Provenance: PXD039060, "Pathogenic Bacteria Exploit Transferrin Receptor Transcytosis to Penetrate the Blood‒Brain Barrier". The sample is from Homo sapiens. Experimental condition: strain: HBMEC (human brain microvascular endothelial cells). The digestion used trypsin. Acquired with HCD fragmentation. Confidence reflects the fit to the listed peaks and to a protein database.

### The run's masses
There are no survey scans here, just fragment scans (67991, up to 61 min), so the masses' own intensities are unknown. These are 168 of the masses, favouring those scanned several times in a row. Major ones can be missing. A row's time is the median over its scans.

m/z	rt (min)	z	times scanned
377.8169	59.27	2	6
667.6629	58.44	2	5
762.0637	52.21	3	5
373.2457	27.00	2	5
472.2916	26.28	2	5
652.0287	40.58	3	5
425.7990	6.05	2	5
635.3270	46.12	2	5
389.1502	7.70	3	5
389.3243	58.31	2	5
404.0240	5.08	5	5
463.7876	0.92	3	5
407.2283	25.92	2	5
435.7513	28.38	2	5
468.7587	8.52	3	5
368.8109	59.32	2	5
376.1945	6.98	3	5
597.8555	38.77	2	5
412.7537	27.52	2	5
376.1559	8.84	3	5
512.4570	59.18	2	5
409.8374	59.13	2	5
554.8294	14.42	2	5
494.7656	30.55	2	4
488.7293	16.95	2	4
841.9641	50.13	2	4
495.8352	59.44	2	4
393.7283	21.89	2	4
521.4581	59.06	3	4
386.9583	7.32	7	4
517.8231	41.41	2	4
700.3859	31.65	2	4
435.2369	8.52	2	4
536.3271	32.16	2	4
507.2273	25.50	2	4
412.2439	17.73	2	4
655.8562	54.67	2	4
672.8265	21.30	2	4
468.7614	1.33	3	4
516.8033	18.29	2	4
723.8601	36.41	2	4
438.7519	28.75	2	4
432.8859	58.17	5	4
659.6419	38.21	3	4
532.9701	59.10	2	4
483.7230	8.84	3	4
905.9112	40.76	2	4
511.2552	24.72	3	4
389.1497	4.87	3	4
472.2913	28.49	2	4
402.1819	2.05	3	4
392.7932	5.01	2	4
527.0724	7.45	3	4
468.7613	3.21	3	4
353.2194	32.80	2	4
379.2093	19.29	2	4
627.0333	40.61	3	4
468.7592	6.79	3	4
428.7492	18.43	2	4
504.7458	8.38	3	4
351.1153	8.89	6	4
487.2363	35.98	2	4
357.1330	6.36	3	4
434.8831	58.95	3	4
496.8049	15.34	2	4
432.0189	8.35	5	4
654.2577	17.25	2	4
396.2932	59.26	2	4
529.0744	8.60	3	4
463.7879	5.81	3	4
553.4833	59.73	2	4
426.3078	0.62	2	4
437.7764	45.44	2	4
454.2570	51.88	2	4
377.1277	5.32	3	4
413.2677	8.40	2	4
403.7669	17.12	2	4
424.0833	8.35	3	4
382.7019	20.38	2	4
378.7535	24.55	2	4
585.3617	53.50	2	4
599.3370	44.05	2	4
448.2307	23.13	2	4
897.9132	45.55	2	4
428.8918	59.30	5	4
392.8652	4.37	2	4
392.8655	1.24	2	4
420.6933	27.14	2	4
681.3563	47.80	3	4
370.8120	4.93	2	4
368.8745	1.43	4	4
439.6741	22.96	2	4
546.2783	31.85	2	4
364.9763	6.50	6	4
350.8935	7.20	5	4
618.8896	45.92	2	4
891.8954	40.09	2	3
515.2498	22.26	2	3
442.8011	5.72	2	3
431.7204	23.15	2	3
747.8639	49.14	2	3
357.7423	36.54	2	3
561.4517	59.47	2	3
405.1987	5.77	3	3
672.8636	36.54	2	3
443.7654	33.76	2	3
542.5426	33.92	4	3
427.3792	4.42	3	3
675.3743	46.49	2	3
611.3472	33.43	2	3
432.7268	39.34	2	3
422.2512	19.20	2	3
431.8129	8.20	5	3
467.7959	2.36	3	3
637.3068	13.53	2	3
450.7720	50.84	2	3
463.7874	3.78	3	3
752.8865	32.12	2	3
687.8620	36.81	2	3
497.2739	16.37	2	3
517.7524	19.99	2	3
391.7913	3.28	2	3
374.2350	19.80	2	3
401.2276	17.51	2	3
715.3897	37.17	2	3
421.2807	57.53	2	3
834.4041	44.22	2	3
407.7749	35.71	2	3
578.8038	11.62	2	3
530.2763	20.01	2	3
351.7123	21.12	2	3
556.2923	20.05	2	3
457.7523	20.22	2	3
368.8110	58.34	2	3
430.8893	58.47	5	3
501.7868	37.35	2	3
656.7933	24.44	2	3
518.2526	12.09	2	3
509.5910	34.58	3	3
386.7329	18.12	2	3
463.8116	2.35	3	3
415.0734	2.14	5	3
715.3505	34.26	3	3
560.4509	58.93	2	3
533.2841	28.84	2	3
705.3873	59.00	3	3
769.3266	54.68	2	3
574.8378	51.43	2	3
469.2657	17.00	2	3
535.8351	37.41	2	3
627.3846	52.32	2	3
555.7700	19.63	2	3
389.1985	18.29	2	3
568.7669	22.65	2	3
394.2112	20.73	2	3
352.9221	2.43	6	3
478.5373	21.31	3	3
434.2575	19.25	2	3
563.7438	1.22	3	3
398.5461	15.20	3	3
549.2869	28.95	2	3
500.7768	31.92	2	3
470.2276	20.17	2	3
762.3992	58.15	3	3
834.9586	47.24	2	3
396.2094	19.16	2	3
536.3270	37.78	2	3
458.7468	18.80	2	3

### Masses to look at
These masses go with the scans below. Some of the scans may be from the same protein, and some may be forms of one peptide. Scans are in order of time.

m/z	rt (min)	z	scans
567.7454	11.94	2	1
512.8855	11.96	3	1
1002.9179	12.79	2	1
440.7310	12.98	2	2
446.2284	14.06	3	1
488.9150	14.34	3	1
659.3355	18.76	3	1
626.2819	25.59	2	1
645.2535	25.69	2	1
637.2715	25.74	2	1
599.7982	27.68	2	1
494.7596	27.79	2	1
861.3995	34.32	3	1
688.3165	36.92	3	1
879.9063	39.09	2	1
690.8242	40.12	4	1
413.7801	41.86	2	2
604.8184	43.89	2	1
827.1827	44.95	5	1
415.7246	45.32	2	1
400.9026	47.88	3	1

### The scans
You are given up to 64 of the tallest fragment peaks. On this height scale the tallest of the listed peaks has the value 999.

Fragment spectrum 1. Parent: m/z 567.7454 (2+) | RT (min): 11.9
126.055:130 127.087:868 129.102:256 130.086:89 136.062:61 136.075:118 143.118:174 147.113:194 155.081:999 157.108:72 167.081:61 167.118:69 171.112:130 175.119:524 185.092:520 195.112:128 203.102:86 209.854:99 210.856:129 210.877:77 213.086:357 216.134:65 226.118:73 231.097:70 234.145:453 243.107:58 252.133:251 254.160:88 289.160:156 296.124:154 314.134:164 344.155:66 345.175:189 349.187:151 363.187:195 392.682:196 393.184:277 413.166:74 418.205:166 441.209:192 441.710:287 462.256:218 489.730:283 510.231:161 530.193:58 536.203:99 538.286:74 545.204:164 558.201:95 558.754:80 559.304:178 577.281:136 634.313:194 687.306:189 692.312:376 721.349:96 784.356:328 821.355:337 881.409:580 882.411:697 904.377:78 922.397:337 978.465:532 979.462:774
Peak labels: 129.102 [y1-H2O] | 130.086 [y1-NH3] | 147.113 [y1] | 185.092 [a2] | 213.086 [b2] | 216.134 [y2-H2O] | 234.145 [y2] | 296.124 [b3-H2O] | 314.134 [b3] | 345.175 [y3-H2O] | 363.187 [y3] | 462.256 [y4] | 510.231 [y9++] | 558.201 [b5] | 577.281 [y5] | 692.312 [y6] | 821.355 [y7] | 904.377 [y8-H2O] | 922.397 [y8]
Proposed peptide: DPTEDDVESK 0.99
From: Transcriptional repressor p66-alpha (GATAD2A, Q86YP4)

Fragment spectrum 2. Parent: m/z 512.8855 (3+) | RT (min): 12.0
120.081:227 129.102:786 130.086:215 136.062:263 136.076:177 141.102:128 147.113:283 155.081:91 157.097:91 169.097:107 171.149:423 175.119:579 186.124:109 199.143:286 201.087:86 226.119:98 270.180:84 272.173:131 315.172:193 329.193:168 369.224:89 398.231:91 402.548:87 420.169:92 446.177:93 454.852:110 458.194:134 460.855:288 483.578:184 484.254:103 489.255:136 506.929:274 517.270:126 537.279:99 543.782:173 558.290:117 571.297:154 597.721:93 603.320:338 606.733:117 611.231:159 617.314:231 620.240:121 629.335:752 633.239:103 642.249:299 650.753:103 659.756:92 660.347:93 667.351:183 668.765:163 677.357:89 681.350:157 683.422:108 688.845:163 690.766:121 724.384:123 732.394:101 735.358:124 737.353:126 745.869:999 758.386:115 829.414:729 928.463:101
Peak labels: 129.102 [a2] | 157.097 [b2] | 175.119 [y1] | 226.119 [internal PAG] | 329.193 [y3] | 420.169 [y8++] | 460.855 [y14+++] | 571.297 [y6] | 597.721 [y12-H2O++] | 606.733 [y12++] | 633.239 [y13-H2O++] | 642.249 [y13++] | 690.766 [y14++]
Proposed peptide: GVPAGNSDTEGGQPGR plus a calcium ion in place of two protons (+37.947 Da), site not determined 0.40
From: Apoptotic chromatin condensation inducer in the nucleus (ACIN1, Q9UKV3), if the peptide is right

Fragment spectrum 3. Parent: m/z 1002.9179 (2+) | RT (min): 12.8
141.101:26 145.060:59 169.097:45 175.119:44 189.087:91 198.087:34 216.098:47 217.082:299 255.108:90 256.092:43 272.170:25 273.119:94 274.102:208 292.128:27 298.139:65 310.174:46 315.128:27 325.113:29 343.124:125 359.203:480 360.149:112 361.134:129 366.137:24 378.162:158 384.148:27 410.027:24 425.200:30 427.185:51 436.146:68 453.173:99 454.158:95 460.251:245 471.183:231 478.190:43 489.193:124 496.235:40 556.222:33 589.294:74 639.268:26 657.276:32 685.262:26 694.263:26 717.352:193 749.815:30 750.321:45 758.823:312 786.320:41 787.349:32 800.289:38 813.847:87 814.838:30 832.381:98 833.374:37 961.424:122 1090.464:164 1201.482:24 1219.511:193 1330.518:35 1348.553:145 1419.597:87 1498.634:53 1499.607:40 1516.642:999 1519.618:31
Peak labels: 141.101 [internal PA-CO] | 145.060 [internal GS] | 169.097 [internal PA] | 175.119 [y1] | 189.087 [a2] | 198.087 [internal SQ-H2O] | 216.098 [internal SQ] | 217.082 [b2] | 255.108 [internal GSQ-H2O] | 256.092 [b3-H2O] | 273.119 [internal GSQ] | 274.102 [b3] | 298.139 [internal PAE] | 343.124 [b4-H2O] | 359.203 [y3] | 361.134 [b4] | 427.185 [internal PAEE] | 460.251 [y4] | 471.183 [b5-H2O] | 489.193 [b5] | 556.222 [internal PAEEE] | 589.294 [y5] | 639.268 [b7-H2O] | 657.276 [b7] | 717.352 [y6] | 749.815 [y13-H2O++] | 750.321 [y13-NH3++] | 758.823 [y13++] | 786.320 [b8] | 813.847 [y14-H2O++] | 832.381 [y7] | 961.424 [y8] | 1090.464 [y9] | 1201.482 [y10-H2O] | 1219.511 [y10] | 1348.553 [y11] | 1419.597 [y12] | 1498.634 [y13-H2O] | 1499.607 [y13-NH3] | 1516.642 [y13]
Proposed peptide: SEGSQPAEEEEDQETPSR 0.99
From: Apoptotic chromatin condensation inducer in the nucleus (ACIN1, Q9UKV3)

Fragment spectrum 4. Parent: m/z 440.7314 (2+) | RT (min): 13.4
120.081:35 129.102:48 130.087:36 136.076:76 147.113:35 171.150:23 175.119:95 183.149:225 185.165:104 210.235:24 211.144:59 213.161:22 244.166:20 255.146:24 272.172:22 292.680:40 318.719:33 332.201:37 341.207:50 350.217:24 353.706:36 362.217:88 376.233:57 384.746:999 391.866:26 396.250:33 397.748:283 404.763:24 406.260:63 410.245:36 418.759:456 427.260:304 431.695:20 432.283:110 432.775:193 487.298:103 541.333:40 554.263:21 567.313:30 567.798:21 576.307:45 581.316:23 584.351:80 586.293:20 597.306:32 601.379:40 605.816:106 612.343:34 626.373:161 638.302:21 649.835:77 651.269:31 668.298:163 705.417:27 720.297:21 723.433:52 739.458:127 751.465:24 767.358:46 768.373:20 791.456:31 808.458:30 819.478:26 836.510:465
Peak labels: 136.076 [imm Y] | 175.119 [y1] | 185.165 [a2] | 213.161 [b2] | 554.263 [y4] | 651.269 [y5-NH3] | 668.298 [y5] | 767.358 [y6]
Proposed peptide: IVNDTYR 0.90
From: Cyclin-C (CCNC, P24863)

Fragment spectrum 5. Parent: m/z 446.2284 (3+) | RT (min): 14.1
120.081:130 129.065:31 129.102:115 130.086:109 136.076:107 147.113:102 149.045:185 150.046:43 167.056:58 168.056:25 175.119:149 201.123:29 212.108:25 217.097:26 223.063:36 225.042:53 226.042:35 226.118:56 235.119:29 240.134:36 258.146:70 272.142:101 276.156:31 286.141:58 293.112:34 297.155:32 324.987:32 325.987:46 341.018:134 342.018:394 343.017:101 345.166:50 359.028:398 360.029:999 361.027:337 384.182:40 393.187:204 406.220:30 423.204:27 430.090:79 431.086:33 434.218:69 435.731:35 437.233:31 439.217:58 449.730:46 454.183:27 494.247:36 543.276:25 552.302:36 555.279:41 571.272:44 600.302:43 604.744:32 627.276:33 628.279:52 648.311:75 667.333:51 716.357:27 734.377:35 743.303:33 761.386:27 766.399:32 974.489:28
Peak labels: 129.102 [y1-H2O] | 130.086 [y1-NH3] | 136.076 [imm Y] | 147.113 [y1] | 235.119 [b2] | 258.146 [y2-H2O] | 276.156 [y2] | 286.141 [b5++] | 297.155 [internal PQA] | 345.166 [b3-H2O] | 384.182 [b7-H2O++] | 393.187 [b7++] | 406.220 [a4] | 434.218 [b4] | 439.217 [y3] | 449.730 [b8++] | 543.276 [a5] | 552.302 [y4] | 571.272 [b5] | 600.302 [y10++] | 648.311 [internal PQAHVD] | 667.333 [y5] | 766.399 [y6] | 974.489 [y8]
Proposed peptide: HPQAHVDIYEK 0.99
From: NADPH:adrenodoxin oxidoreductase, mitochondrial (FDXR, P22570)

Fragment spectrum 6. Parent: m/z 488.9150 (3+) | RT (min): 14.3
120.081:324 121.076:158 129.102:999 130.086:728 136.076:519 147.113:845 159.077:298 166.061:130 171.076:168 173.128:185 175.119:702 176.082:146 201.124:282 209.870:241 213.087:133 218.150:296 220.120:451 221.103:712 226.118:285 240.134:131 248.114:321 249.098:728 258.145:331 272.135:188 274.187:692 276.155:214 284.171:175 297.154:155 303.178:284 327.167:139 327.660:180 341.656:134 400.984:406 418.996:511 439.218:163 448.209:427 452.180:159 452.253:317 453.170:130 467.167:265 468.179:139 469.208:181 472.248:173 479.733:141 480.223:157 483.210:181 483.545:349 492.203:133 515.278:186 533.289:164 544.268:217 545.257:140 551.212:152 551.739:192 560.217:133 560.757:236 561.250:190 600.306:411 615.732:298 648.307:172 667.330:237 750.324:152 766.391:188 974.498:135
Relative to scan 5, this peptide measures about 128.06 Da heavier. The peaks in common include scan 5's y1, y2, y3, y5, y6, y8 and y10++.
Peak labels: 129.102 [y1-H2O] | 130.086 [y1-NH3] | 136.076 [imm Y] | 147.113 [y1] | 248.114 [b2-H2O] | 249.098 [b2-NH3] | 258.145 [y2-H2O] | 276.155 [y2] | 297.154 [internal PQA] | 341.656 [b6-NH3++] | 439.218 [y3] | 448.209 [b8-H2O++] | 544.268 [b5-H2O] | 600.306 [y10++] | 648.307 [internal PQAHVD] | 667.330 [y5] | 766.391 [y6] | 974.498 [y8]
Proposed peptide: QHPQAHVDIYEK 0.99
From: a variant or close relative of NADPH:adrenodoxin oxidoreductase, mitochondrial (FDXR, P22570)

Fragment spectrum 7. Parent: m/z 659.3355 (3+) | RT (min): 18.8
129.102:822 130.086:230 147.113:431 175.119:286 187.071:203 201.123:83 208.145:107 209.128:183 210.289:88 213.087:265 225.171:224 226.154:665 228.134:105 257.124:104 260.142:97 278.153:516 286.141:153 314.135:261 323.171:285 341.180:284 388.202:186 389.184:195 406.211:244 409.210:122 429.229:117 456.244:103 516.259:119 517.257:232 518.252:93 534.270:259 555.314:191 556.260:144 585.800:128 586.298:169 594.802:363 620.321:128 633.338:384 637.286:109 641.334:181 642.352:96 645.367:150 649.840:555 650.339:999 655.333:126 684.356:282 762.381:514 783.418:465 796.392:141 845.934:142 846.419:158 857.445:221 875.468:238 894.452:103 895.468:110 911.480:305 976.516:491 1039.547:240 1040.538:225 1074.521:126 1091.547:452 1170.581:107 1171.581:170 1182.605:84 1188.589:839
Peak labels: 175.119 [y1] | 187.071 [b2] | 286.141 [b3] | 389.184 [b8-NH3++] | 429.229 [y7++] | 534.270 [y9-H2O++] | 620.321 [y11++] | 645.367 [y5] | 796.392 [y14++] | 845.934 [y15++] | 857.445 [y7] | 895.468 [y16++] | 1182.605 [y10]
Proposed peptide: GEVVNTHGPVEPDKDNIR 0.90
From: Glycylpeptide N-tetradecanoyltransferase 1 (NMT1, P30419)

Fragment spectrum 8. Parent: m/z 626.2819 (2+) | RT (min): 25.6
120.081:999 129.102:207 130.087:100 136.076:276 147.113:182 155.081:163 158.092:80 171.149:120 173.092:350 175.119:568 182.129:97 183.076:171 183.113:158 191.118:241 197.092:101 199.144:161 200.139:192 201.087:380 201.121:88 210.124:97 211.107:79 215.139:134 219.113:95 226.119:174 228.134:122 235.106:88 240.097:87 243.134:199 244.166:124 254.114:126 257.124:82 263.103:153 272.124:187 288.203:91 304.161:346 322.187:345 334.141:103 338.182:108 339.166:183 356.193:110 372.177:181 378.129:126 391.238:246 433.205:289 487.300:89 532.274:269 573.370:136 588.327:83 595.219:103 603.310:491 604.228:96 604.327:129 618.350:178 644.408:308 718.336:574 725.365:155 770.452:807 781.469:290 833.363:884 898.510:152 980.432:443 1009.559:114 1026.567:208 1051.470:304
Peak labels: 120.081 [imm F] | 158.092 [y1-NH3] | 173.092 [a2] | 175.119 [y1] | 183.076 [b2-H2O] | 191.118 [internal AF-CO] | 201.087 [b2] | 219.113 [internal AF] | 235.106 [internal FD-CO] | 254.114 [b3-H2O] | 263.103 [internal FD] | 272.124 [b3] | 304.161 [y2] | 334.141 [internal AFD] | 378.129 [internal FDD] | 433.205 [y3] | 532.274 [y4] | 603.310 [y5] | 718.336 [y6] | 833.363 [y7] | 980.432 [y8] | 1051.470 [y9]
Proposed peptide: EAAFDDAVEER 0.99
From: Histone-binding protein RBBP4 (RBBP4, Q09028)

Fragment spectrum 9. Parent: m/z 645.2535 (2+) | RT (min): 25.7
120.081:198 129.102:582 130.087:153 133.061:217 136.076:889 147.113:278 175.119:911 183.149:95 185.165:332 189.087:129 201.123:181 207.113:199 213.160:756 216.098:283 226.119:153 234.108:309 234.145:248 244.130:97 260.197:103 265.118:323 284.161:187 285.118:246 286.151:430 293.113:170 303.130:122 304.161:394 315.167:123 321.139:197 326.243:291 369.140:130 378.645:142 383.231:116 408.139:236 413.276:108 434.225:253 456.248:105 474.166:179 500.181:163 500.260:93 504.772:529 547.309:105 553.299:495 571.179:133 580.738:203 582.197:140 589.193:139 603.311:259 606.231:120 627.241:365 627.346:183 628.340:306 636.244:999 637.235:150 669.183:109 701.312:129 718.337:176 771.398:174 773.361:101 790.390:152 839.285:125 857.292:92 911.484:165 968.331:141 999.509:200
Relative to scan 8, the neutral mass is about 37.94 Da heavier. The peaks in common include scan 8's y1, y2, y5 and y6.
Peak labels: 120.081 [imm F] | 175.119 [y1] | 244.130 [a3] | 286.151 [y2-H2O] | 304.161 [y2] | 603.311 [y5] | 636.244 [parent-H2O++] | 669.183 [b6-H2O] | 701.312 [y6-NH3] | 718.337 [y6] | 839.285 [b8-H2O] | 857.292 [b8] | 968.331 [b9-H2O]
Proposed peptide: EAAFDDAVEER with a calcium ion in place of two protons (+37.947 Da); the site is not settled 0.90
From: Histone-binding protein RBBP4 (RBBP4, Q09028)

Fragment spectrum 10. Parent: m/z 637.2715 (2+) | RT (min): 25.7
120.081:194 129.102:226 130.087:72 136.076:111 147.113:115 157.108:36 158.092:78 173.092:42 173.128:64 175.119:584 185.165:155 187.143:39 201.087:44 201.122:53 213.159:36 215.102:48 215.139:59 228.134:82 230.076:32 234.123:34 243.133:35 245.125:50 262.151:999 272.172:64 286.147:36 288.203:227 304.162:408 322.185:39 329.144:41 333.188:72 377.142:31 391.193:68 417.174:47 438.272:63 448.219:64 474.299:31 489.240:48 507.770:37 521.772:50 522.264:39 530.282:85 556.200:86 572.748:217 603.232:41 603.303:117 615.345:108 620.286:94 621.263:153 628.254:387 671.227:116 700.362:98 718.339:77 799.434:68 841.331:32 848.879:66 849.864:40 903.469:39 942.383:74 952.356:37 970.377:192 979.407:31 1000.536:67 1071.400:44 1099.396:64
Against scan 8, this peptide measures about 21.98 Da heavier. Recurring here: scan 8's b2, y1, y2 and y6.
Peak labels: 120.081 [imm F] | 157.108 [y1-H2O] | 158.092 [y1-NH3] | 173.092 [a2] | 175.119 [y1] | 201.087 [b2] | 286.147 [y2-H2O] | 304.162 [y2] | 556.200 [b5] | 572.748 [y10++] | 671.227 [b6] | 718.339 [y6] | 841.331 [b8] | 942.383 [a9] | 970.377 [b9]
Proposed peptide: EAAFDDAVEER + a sodium ion in place of a proton (+21.982 Da) (site open) 0.90
From: Histone-binding protein RBBP4 (RBBP4, Q09028)

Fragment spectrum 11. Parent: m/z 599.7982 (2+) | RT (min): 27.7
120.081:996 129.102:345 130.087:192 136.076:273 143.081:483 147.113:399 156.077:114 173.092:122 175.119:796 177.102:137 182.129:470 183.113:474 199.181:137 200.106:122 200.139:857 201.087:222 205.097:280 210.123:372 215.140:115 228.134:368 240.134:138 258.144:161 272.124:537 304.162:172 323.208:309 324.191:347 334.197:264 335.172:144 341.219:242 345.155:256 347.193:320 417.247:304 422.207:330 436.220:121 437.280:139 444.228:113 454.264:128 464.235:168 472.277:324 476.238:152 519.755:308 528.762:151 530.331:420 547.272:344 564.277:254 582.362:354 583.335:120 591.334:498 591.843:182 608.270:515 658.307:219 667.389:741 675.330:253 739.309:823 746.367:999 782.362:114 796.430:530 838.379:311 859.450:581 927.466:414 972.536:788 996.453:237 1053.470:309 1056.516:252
Peak labels: 143.081 [b2] | 175.119 [y1] | 272.124 [b3] | 304.162 [y2] | 334.197 [y5++] | 417.247 [y3] | 464.235 [y7++] | 519.755 [y8-H2O++] | 528.762 [y8++] | 530.331 [y4] | 564.277 [y9++] | 667.389 [y5] | 796.430 [y6] | 927.466 [y7] | 1056.516 [y8]
Proposed peptide: AAEMEHLLER 0.99
From: E3 ubiquitin-protein ligase synoviolin (SYVN1, Q86TM6)
Looks chimeric with: QVLLAQAEAEK/2 at m/z 600.34, with 147.113 [y1] | 228.134 [b2] | 341.219 [b3] | 347.193 [y3] | 476.238 [y4] | 547.272 [y5] | 675.330 [y6] | 746.367 [y7] | 859.450 [y8] | 972.536 [y9]

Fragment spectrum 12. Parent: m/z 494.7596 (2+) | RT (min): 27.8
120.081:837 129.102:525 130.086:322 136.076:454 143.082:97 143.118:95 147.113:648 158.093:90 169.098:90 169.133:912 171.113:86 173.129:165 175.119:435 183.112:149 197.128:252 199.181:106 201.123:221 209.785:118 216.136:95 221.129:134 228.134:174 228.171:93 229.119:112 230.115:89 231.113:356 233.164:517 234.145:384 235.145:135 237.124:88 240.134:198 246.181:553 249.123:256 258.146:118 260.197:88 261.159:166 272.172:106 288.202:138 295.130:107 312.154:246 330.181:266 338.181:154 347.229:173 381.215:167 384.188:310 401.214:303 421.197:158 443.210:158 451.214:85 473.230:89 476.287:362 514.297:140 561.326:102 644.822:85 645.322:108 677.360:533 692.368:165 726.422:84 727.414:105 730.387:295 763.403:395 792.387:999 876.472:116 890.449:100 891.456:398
Peak labels: 136.076 [imm Y] | 158.093 [y1-NH3] | 169.133 [a2] | 175.119 [y1] | 197.128 [b2] | 312.154 [b3] | 330.181 [y5-H2O++] | 384.188 [y3-NH3] | 401.214 [y3] | 514.297 [y4] | 677.360 [y5] | 792.387 [y6] | 891.456 [y7]
Proposed peptide: PVDYLPER 0.99
From: Prolyl 4-hydroxylase subunit alpha-2 (P4HA2, O15460)

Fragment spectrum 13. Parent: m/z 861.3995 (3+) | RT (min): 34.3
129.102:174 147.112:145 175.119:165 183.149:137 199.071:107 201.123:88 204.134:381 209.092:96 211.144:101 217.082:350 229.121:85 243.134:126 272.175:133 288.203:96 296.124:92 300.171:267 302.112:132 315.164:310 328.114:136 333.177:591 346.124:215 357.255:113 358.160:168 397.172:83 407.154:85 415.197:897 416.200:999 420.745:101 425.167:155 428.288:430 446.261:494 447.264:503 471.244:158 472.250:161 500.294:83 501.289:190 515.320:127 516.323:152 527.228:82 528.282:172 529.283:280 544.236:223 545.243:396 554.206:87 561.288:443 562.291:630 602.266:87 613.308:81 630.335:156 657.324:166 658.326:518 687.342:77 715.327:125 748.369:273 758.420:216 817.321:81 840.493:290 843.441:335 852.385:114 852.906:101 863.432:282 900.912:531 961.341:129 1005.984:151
Peak labels: 129.102 [y1-H2O] | 147.112 [y1] | 209.092 [b2-H2O] | 296.124 [b3-H2O] | 357.255 [y3] | 420.745 [y7++] | 425.167 [b4-H2O] | 554.206 [b5-H2O] | 840.493 [y7] | 852.385 [y14++] | 900.912 [y15++] | 1005.984 [y17++]
Proposed peptide: EPSEEPLPMETEEEDPKEEPIK 0.90
From: Transcription elongation regulator 1 (TCERG1, O14776)

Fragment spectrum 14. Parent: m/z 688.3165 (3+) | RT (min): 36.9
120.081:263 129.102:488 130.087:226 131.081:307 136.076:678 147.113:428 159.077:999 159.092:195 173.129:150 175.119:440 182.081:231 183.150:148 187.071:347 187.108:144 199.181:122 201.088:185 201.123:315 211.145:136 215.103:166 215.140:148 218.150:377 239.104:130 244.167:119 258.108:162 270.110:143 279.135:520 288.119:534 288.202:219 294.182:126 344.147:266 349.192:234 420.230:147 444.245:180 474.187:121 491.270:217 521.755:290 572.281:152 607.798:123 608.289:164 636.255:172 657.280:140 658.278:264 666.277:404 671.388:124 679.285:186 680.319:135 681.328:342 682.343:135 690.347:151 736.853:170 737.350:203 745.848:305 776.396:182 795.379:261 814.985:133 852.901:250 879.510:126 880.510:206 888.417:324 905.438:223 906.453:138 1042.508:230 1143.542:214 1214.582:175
Peak labels: 120.081 [imm F] | 129.102 [y1-H2O] | 130.087 [y1-NH3] | 131.081 [a2] | 147.113 [y1] | 159.077 [b2] | 187.071 [internal GE] | 187.108 [internal DV-CO] | 201.088 [internal EA] | 201.123 [y2-NH3] | 215.103 [internal DV] | 218.150 [y2] | 258.108 [internal GEA] | 270.110 [b3-H2O] | 288.119 [b3] | 344.147 [internal DVE] | 349.192 [y3] | 420.230 [y4] | 474.187 [b5] | 491.270 [y5] | 521.755 [y10++] | 572.281 [y11++] | 607.798 [y12++] | 681.328 [y13++] | 736.853 [y14-H2O++] | 737.350 [y14-NH3++] | 745.848 [y14++] | 776.396 [y8] | 795.379 [y15++] | 852.901 [y16++] | 888.417 [y17++] | 905.438 [y9] | 1042.508 [y10] | 1143.542 [y11] | 1214.582 [y12]
Proposed peptide: TGEADVEFATHEDAVAAMAK 0.99
From: Heterogeneous nuclear ribonucleoprotein H2 (HNRNPH2, P55795)

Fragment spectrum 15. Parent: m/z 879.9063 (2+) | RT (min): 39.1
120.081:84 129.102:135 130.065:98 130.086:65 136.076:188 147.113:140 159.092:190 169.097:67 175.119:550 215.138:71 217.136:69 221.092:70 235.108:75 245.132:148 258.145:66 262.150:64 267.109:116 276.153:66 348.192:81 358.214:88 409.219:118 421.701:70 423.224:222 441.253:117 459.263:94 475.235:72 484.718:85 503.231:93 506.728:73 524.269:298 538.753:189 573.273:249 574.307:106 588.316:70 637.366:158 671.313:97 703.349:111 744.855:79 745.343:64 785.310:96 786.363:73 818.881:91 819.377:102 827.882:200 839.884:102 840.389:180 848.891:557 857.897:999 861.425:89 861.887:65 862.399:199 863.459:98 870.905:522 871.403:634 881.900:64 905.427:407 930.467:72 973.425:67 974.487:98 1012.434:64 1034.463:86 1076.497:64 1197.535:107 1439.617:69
Peak labels: 120.081 [imm F] | 136.076 [imm Y] | 175.119 [y1] | 221.092 [b2] | 262.150 [y2] | 409.219 [y3] | 671.313 [y5] | 905.427 [y7] | 1034.463 [y8] | 1197.535 [y9] | 1439.617 [y12]
Proposed peptide: YGVGGQYEPHFDFSR 0.90
From: Prolyl 4-hydroxylase subunit alpha-2 (P4HA2, O15460)

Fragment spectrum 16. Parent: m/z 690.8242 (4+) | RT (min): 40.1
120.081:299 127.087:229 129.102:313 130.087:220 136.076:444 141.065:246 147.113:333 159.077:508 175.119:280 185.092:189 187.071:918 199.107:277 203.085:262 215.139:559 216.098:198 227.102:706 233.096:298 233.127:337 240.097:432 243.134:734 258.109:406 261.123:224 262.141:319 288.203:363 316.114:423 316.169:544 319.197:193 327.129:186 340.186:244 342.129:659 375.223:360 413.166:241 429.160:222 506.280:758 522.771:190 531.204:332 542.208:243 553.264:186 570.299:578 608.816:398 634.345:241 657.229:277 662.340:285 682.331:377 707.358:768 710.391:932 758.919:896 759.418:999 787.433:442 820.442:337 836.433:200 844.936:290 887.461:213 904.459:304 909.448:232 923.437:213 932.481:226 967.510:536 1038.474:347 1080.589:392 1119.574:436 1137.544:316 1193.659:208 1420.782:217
Peak labels: 120.081 [imm F] | 129.102 [y1-H2O] | 130.087 [y1-NH3] | 147.113 [y1] | 159.077 [a2] | 185.092 [internal SP] | 187.071 [b2] | 199.107 [internal PE-CO] | 215.139 [internal EL-CO] | 216.098 [internal QS] | 227.102 [internal PE] | 240.097 [internal EQ-H2O] | 243.134 [internal EL] | 258.109 [internal EQ] | 316.114 [b3] | 319.197 [y3] | 340.186 [internal PEL] | 342.129 [internal PED] | 413.166 [internal PEDA] | 429.160 [internal SPED] | 506.280 [y14+++] | 531.204 [b5] | 542.208 [internal PEDAE] | 570.299 [y6] | 707.358 [y7] | 710.391 [y13++] | 758.919 [y14++] | 759.418 [y14++ 13C] | 787.433 [y15++] | 820.442 [y8] | 836.433 [y16-NH3++] | 844.936 [y16++] | 967.510 [y9] | 1080.589 [y10]
Proposed peptide: GEEQSPEDAEDGPPELLFIHGGHTAK 0.99
From: Histone-binding protein RBBP4 (RBBP4, Q09028)

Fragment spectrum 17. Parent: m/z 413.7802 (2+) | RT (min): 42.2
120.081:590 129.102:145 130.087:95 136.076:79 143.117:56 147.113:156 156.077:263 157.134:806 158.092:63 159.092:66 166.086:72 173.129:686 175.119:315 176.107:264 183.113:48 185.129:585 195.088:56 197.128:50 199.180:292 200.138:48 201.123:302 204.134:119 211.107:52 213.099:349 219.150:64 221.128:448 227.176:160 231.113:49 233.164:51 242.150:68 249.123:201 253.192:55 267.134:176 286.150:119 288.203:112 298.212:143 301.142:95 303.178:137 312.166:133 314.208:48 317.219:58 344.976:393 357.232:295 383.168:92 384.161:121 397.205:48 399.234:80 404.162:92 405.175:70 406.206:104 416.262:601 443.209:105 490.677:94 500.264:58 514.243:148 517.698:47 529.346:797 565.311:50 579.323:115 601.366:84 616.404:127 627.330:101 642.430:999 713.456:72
Peak labels: 157.134 [a2] | 158.092 [y1-NH3] | 175.119 [y1] | 185.129 [b2] | 286.150 [y2-NH3] | 298.212 [b3] | 303.178 [y2] | 399.234 [y3-NH3] | 416.262 [y3] | 529.346 [y4] | 642.430 [y5]
Proposed peptide: ALLLLQR 0.75

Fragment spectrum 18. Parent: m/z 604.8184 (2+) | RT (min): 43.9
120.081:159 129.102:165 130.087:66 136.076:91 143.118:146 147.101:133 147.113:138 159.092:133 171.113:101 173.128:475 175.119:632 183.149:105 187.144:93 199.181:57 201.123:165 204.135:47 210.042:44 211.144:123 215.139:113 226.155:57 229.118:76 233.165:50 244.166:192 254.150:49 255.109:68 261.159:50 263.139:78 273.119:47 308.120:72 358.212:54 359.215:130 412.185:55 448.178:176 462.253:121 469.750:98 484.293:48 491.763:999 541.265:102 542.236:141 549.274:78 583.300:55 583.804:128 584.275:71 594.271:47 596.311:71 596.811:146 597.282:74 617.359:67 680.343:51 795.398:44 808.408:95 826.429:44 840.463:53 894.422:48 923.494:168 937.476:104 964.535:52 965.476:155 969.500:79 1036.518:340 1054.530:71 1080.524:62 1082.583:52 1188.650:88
Peak labels: none
Proposed peptide: no confident match

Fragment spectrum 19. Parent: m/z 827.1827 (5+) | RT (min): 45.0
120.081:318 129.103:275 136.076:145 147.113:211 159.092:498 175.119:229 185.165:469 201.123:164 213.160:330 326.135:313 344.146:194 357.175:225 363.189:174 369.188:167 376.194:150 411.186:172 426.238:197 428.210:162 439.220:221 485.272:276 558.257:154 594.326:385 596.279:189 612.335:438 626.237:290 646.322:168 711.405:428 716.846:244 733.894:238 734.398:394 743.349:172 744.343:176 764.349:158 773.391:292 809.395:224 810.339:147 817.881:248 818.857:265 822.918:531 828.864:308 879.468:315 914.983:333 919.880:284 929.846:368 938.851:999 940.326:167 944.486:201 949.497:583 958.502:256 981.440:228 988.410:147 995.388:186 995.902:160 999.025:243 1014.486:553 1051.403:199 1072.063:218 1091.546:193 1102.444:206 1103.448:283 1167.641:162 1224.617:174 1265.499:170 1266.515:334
Peak labels: 120.081 [imm F] | 129.103 [y1-H2O] | 136.076 [imm Y] | 147.113 [y1] | 185.165 [a2] | 213.160 [b2] | 363.189 [y3] | 626.237 [y16+++] | 716.846 [b13++] | 773.391 [b14++] | 822.918 [b15++] | 879.468 [b16++] | 914.983 [b17++] | 929.846 [y16-H2O++] | 938.851 [y16++] | 949.497 [b18-H2O++] | 958.502 [b18++] | 995.388 [y17++] | 999.025 [b19-H2O++] | 1072.063 [b20++]
Proposed peptide: LVLGTHTSDEQNHLVIASVQLPNDDAQFDASHYDSEK plus a calcium ion in place of two protons (+37.947 Da), site not determined 0.40
From: Histone-binding protein RBBP4 (RBBP4, Q09028), if the peptide is right

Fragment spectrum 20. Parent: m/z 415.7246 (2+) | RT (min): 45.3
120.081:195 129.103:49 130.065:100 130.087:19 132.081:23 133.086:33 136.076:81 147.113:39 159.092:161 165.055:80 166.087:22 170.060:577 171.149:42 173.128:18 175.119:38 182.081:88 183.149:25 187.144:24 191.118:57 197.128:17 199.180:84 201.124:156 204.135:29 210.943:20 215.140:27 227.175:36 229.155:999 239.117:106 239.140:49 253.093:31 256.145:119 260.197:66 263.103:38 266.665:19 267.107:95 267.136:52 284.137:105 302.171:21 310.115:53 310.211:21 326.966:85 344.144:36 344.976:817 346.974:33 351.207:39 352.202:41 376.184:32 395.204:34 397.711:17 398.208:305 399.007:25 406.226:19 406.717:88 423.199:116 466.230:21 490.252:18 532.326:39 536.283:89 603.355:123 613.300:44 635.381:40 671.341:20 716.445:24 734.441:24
Peak labels: 136.076 [imm Y] | 182.081 [y1] | 253.093 [b2] | 310.115 [b3] | 395.204 [a4] | 406.717 [parent-H2O++] | 423.199 [b4] | 536.283 [b5]
Proposed peptide: DHGLLIY 0.70
From: Small ribosomal subunit protein mS40 (MRPS18B, Q9Y676), if the peptide is right

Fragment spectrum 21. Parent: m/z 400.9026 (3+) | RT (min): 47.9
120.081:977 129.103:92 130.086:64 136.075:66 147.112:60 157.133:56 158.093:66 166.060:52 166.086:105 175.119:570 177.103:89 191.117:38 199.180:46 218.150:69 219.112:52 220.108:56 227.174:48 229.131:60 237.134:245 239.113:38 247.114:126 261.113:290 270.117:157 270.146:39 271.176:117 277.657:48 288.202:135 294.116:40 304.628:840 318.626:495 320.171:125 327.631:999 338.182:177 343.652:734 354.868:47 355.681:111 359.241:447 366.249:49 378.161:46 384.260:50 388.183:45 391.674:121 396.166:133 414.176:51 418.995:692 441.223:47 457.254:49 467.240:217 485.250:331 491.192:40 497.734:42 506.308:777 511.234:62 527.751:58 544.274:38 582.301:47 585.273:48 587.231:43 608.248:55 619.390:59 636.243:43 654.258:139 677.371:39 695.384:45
Peak labels: 120.081 [imm F] | 158.093 [y1-NH3] | 175.119 [y1] | 237.134 [b2] | 271.176 [y2-NH3] | 288.202 [y2] | 320.171 [b3-H2O] | 338.182 [b3] | 359.241 [y3] | 457.254 [b8++] | 467.240 [b4-H2O] | 485.250 [b4] | 506.308 [y4] | 582.301 [b5] | 619.390 [y5] | 677.371 [b6-H2O] | 695.384 [b6]
Proposed peptide: VHTFPLFAIR 0.99
From: E3 ubiquitin-protein ligase synoviolin (SYVN1, Q86TM6)

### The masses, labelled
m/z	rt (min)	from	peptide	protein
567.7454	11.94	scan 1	DPTEDDVESK	GATAD2A
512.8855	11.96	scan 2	GVPAGNSDTEGGQPGR and a calcium ion in place of two protons (+37.947 Da), position not fixed by the fragments (only a guess)	ACIN1, if the peptide is right
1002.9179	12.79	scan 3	SEGSQPAEEEEDQETPSR	ACIN1
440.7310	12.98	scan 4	IVNDTYR	CCNC
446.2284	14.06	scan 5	HPQAHVDIYEK	FDXR
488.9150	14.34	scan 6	QHPQAHVDIYEK	a variant or close relative of FDXR
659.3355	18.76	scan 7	GEVVNTHGPVEPDKDNIR	NMT1
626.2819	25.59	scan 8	EAAFDDAVEER	RBBP4
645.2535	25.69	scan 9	EAAFDDAVEER, carrying a calcium ion in place of two protons (+37.947 Da) at an undetermined site	RBBP4
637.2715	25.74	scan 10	EAAFDDAVEER plus a sodium ion in place of a proton (+21.982 Da), site not determined	RBBP4
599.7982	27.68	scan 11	AAEMEHLLER	SYVN1
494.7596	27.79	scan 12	PVDYLPER	P4HA2
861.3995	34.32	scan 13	EPSEEPLPMETEEEDPKEEPIK	TCERG1
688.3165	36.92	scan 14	TGEADVEFATHEDAVAAMAK	HNRNPH2
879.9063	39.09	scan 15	YGVGGQYEPHFDFSR	P4HA2
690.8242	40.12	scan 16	GEEQSPEDAEDGPPELLFIHGGHTAK	RBBP4
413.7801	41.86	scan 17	ALLLLQR (uncertain)	-
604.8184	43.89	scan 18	not assigned	-
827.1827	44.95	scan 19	LVLGTHTSDEQNHLVIASVQLPNDDAQFDASHYDSEK with a calcium ion in place of two protons (+37.947 Da) (unlocalised) (only a guess)	RBBP4, if the peptide is right
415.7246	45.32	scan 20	DHGLLIY (uncertain)	MRPS18B, if the peptide is right
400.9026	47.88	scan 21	VHTFPLFAIR	SYVN1

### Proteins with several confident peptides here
- Scans 5 and 6: 2 peptides of NADPH:adrenodoxin oxidoreductase, mitochondrial (FDXR, P22570) or of its close relatives.
- Scans 8, 9, 10 and 16: 2 peptides of Histone-binding protein RBBP4 (RBBP4, Q09028). These scans cover residues 5-15 and 351-376 of its 425 residues. Scan 19 may belong here too.
- Scans 11 and 21: 2 peptides of E3 ubiquitin-protein ligase synoviolin (SYVN1, Q86TM6). These scans cover residues 71-80 and 237-246 of its 617 residues.
- Scans 12 and 15: 2 peptides of Prolyl 4-hydroxylase subunit alpha-2 (P4HA2, O15460). These scans cover residues 280-287 and 421-435 of its 535 residues.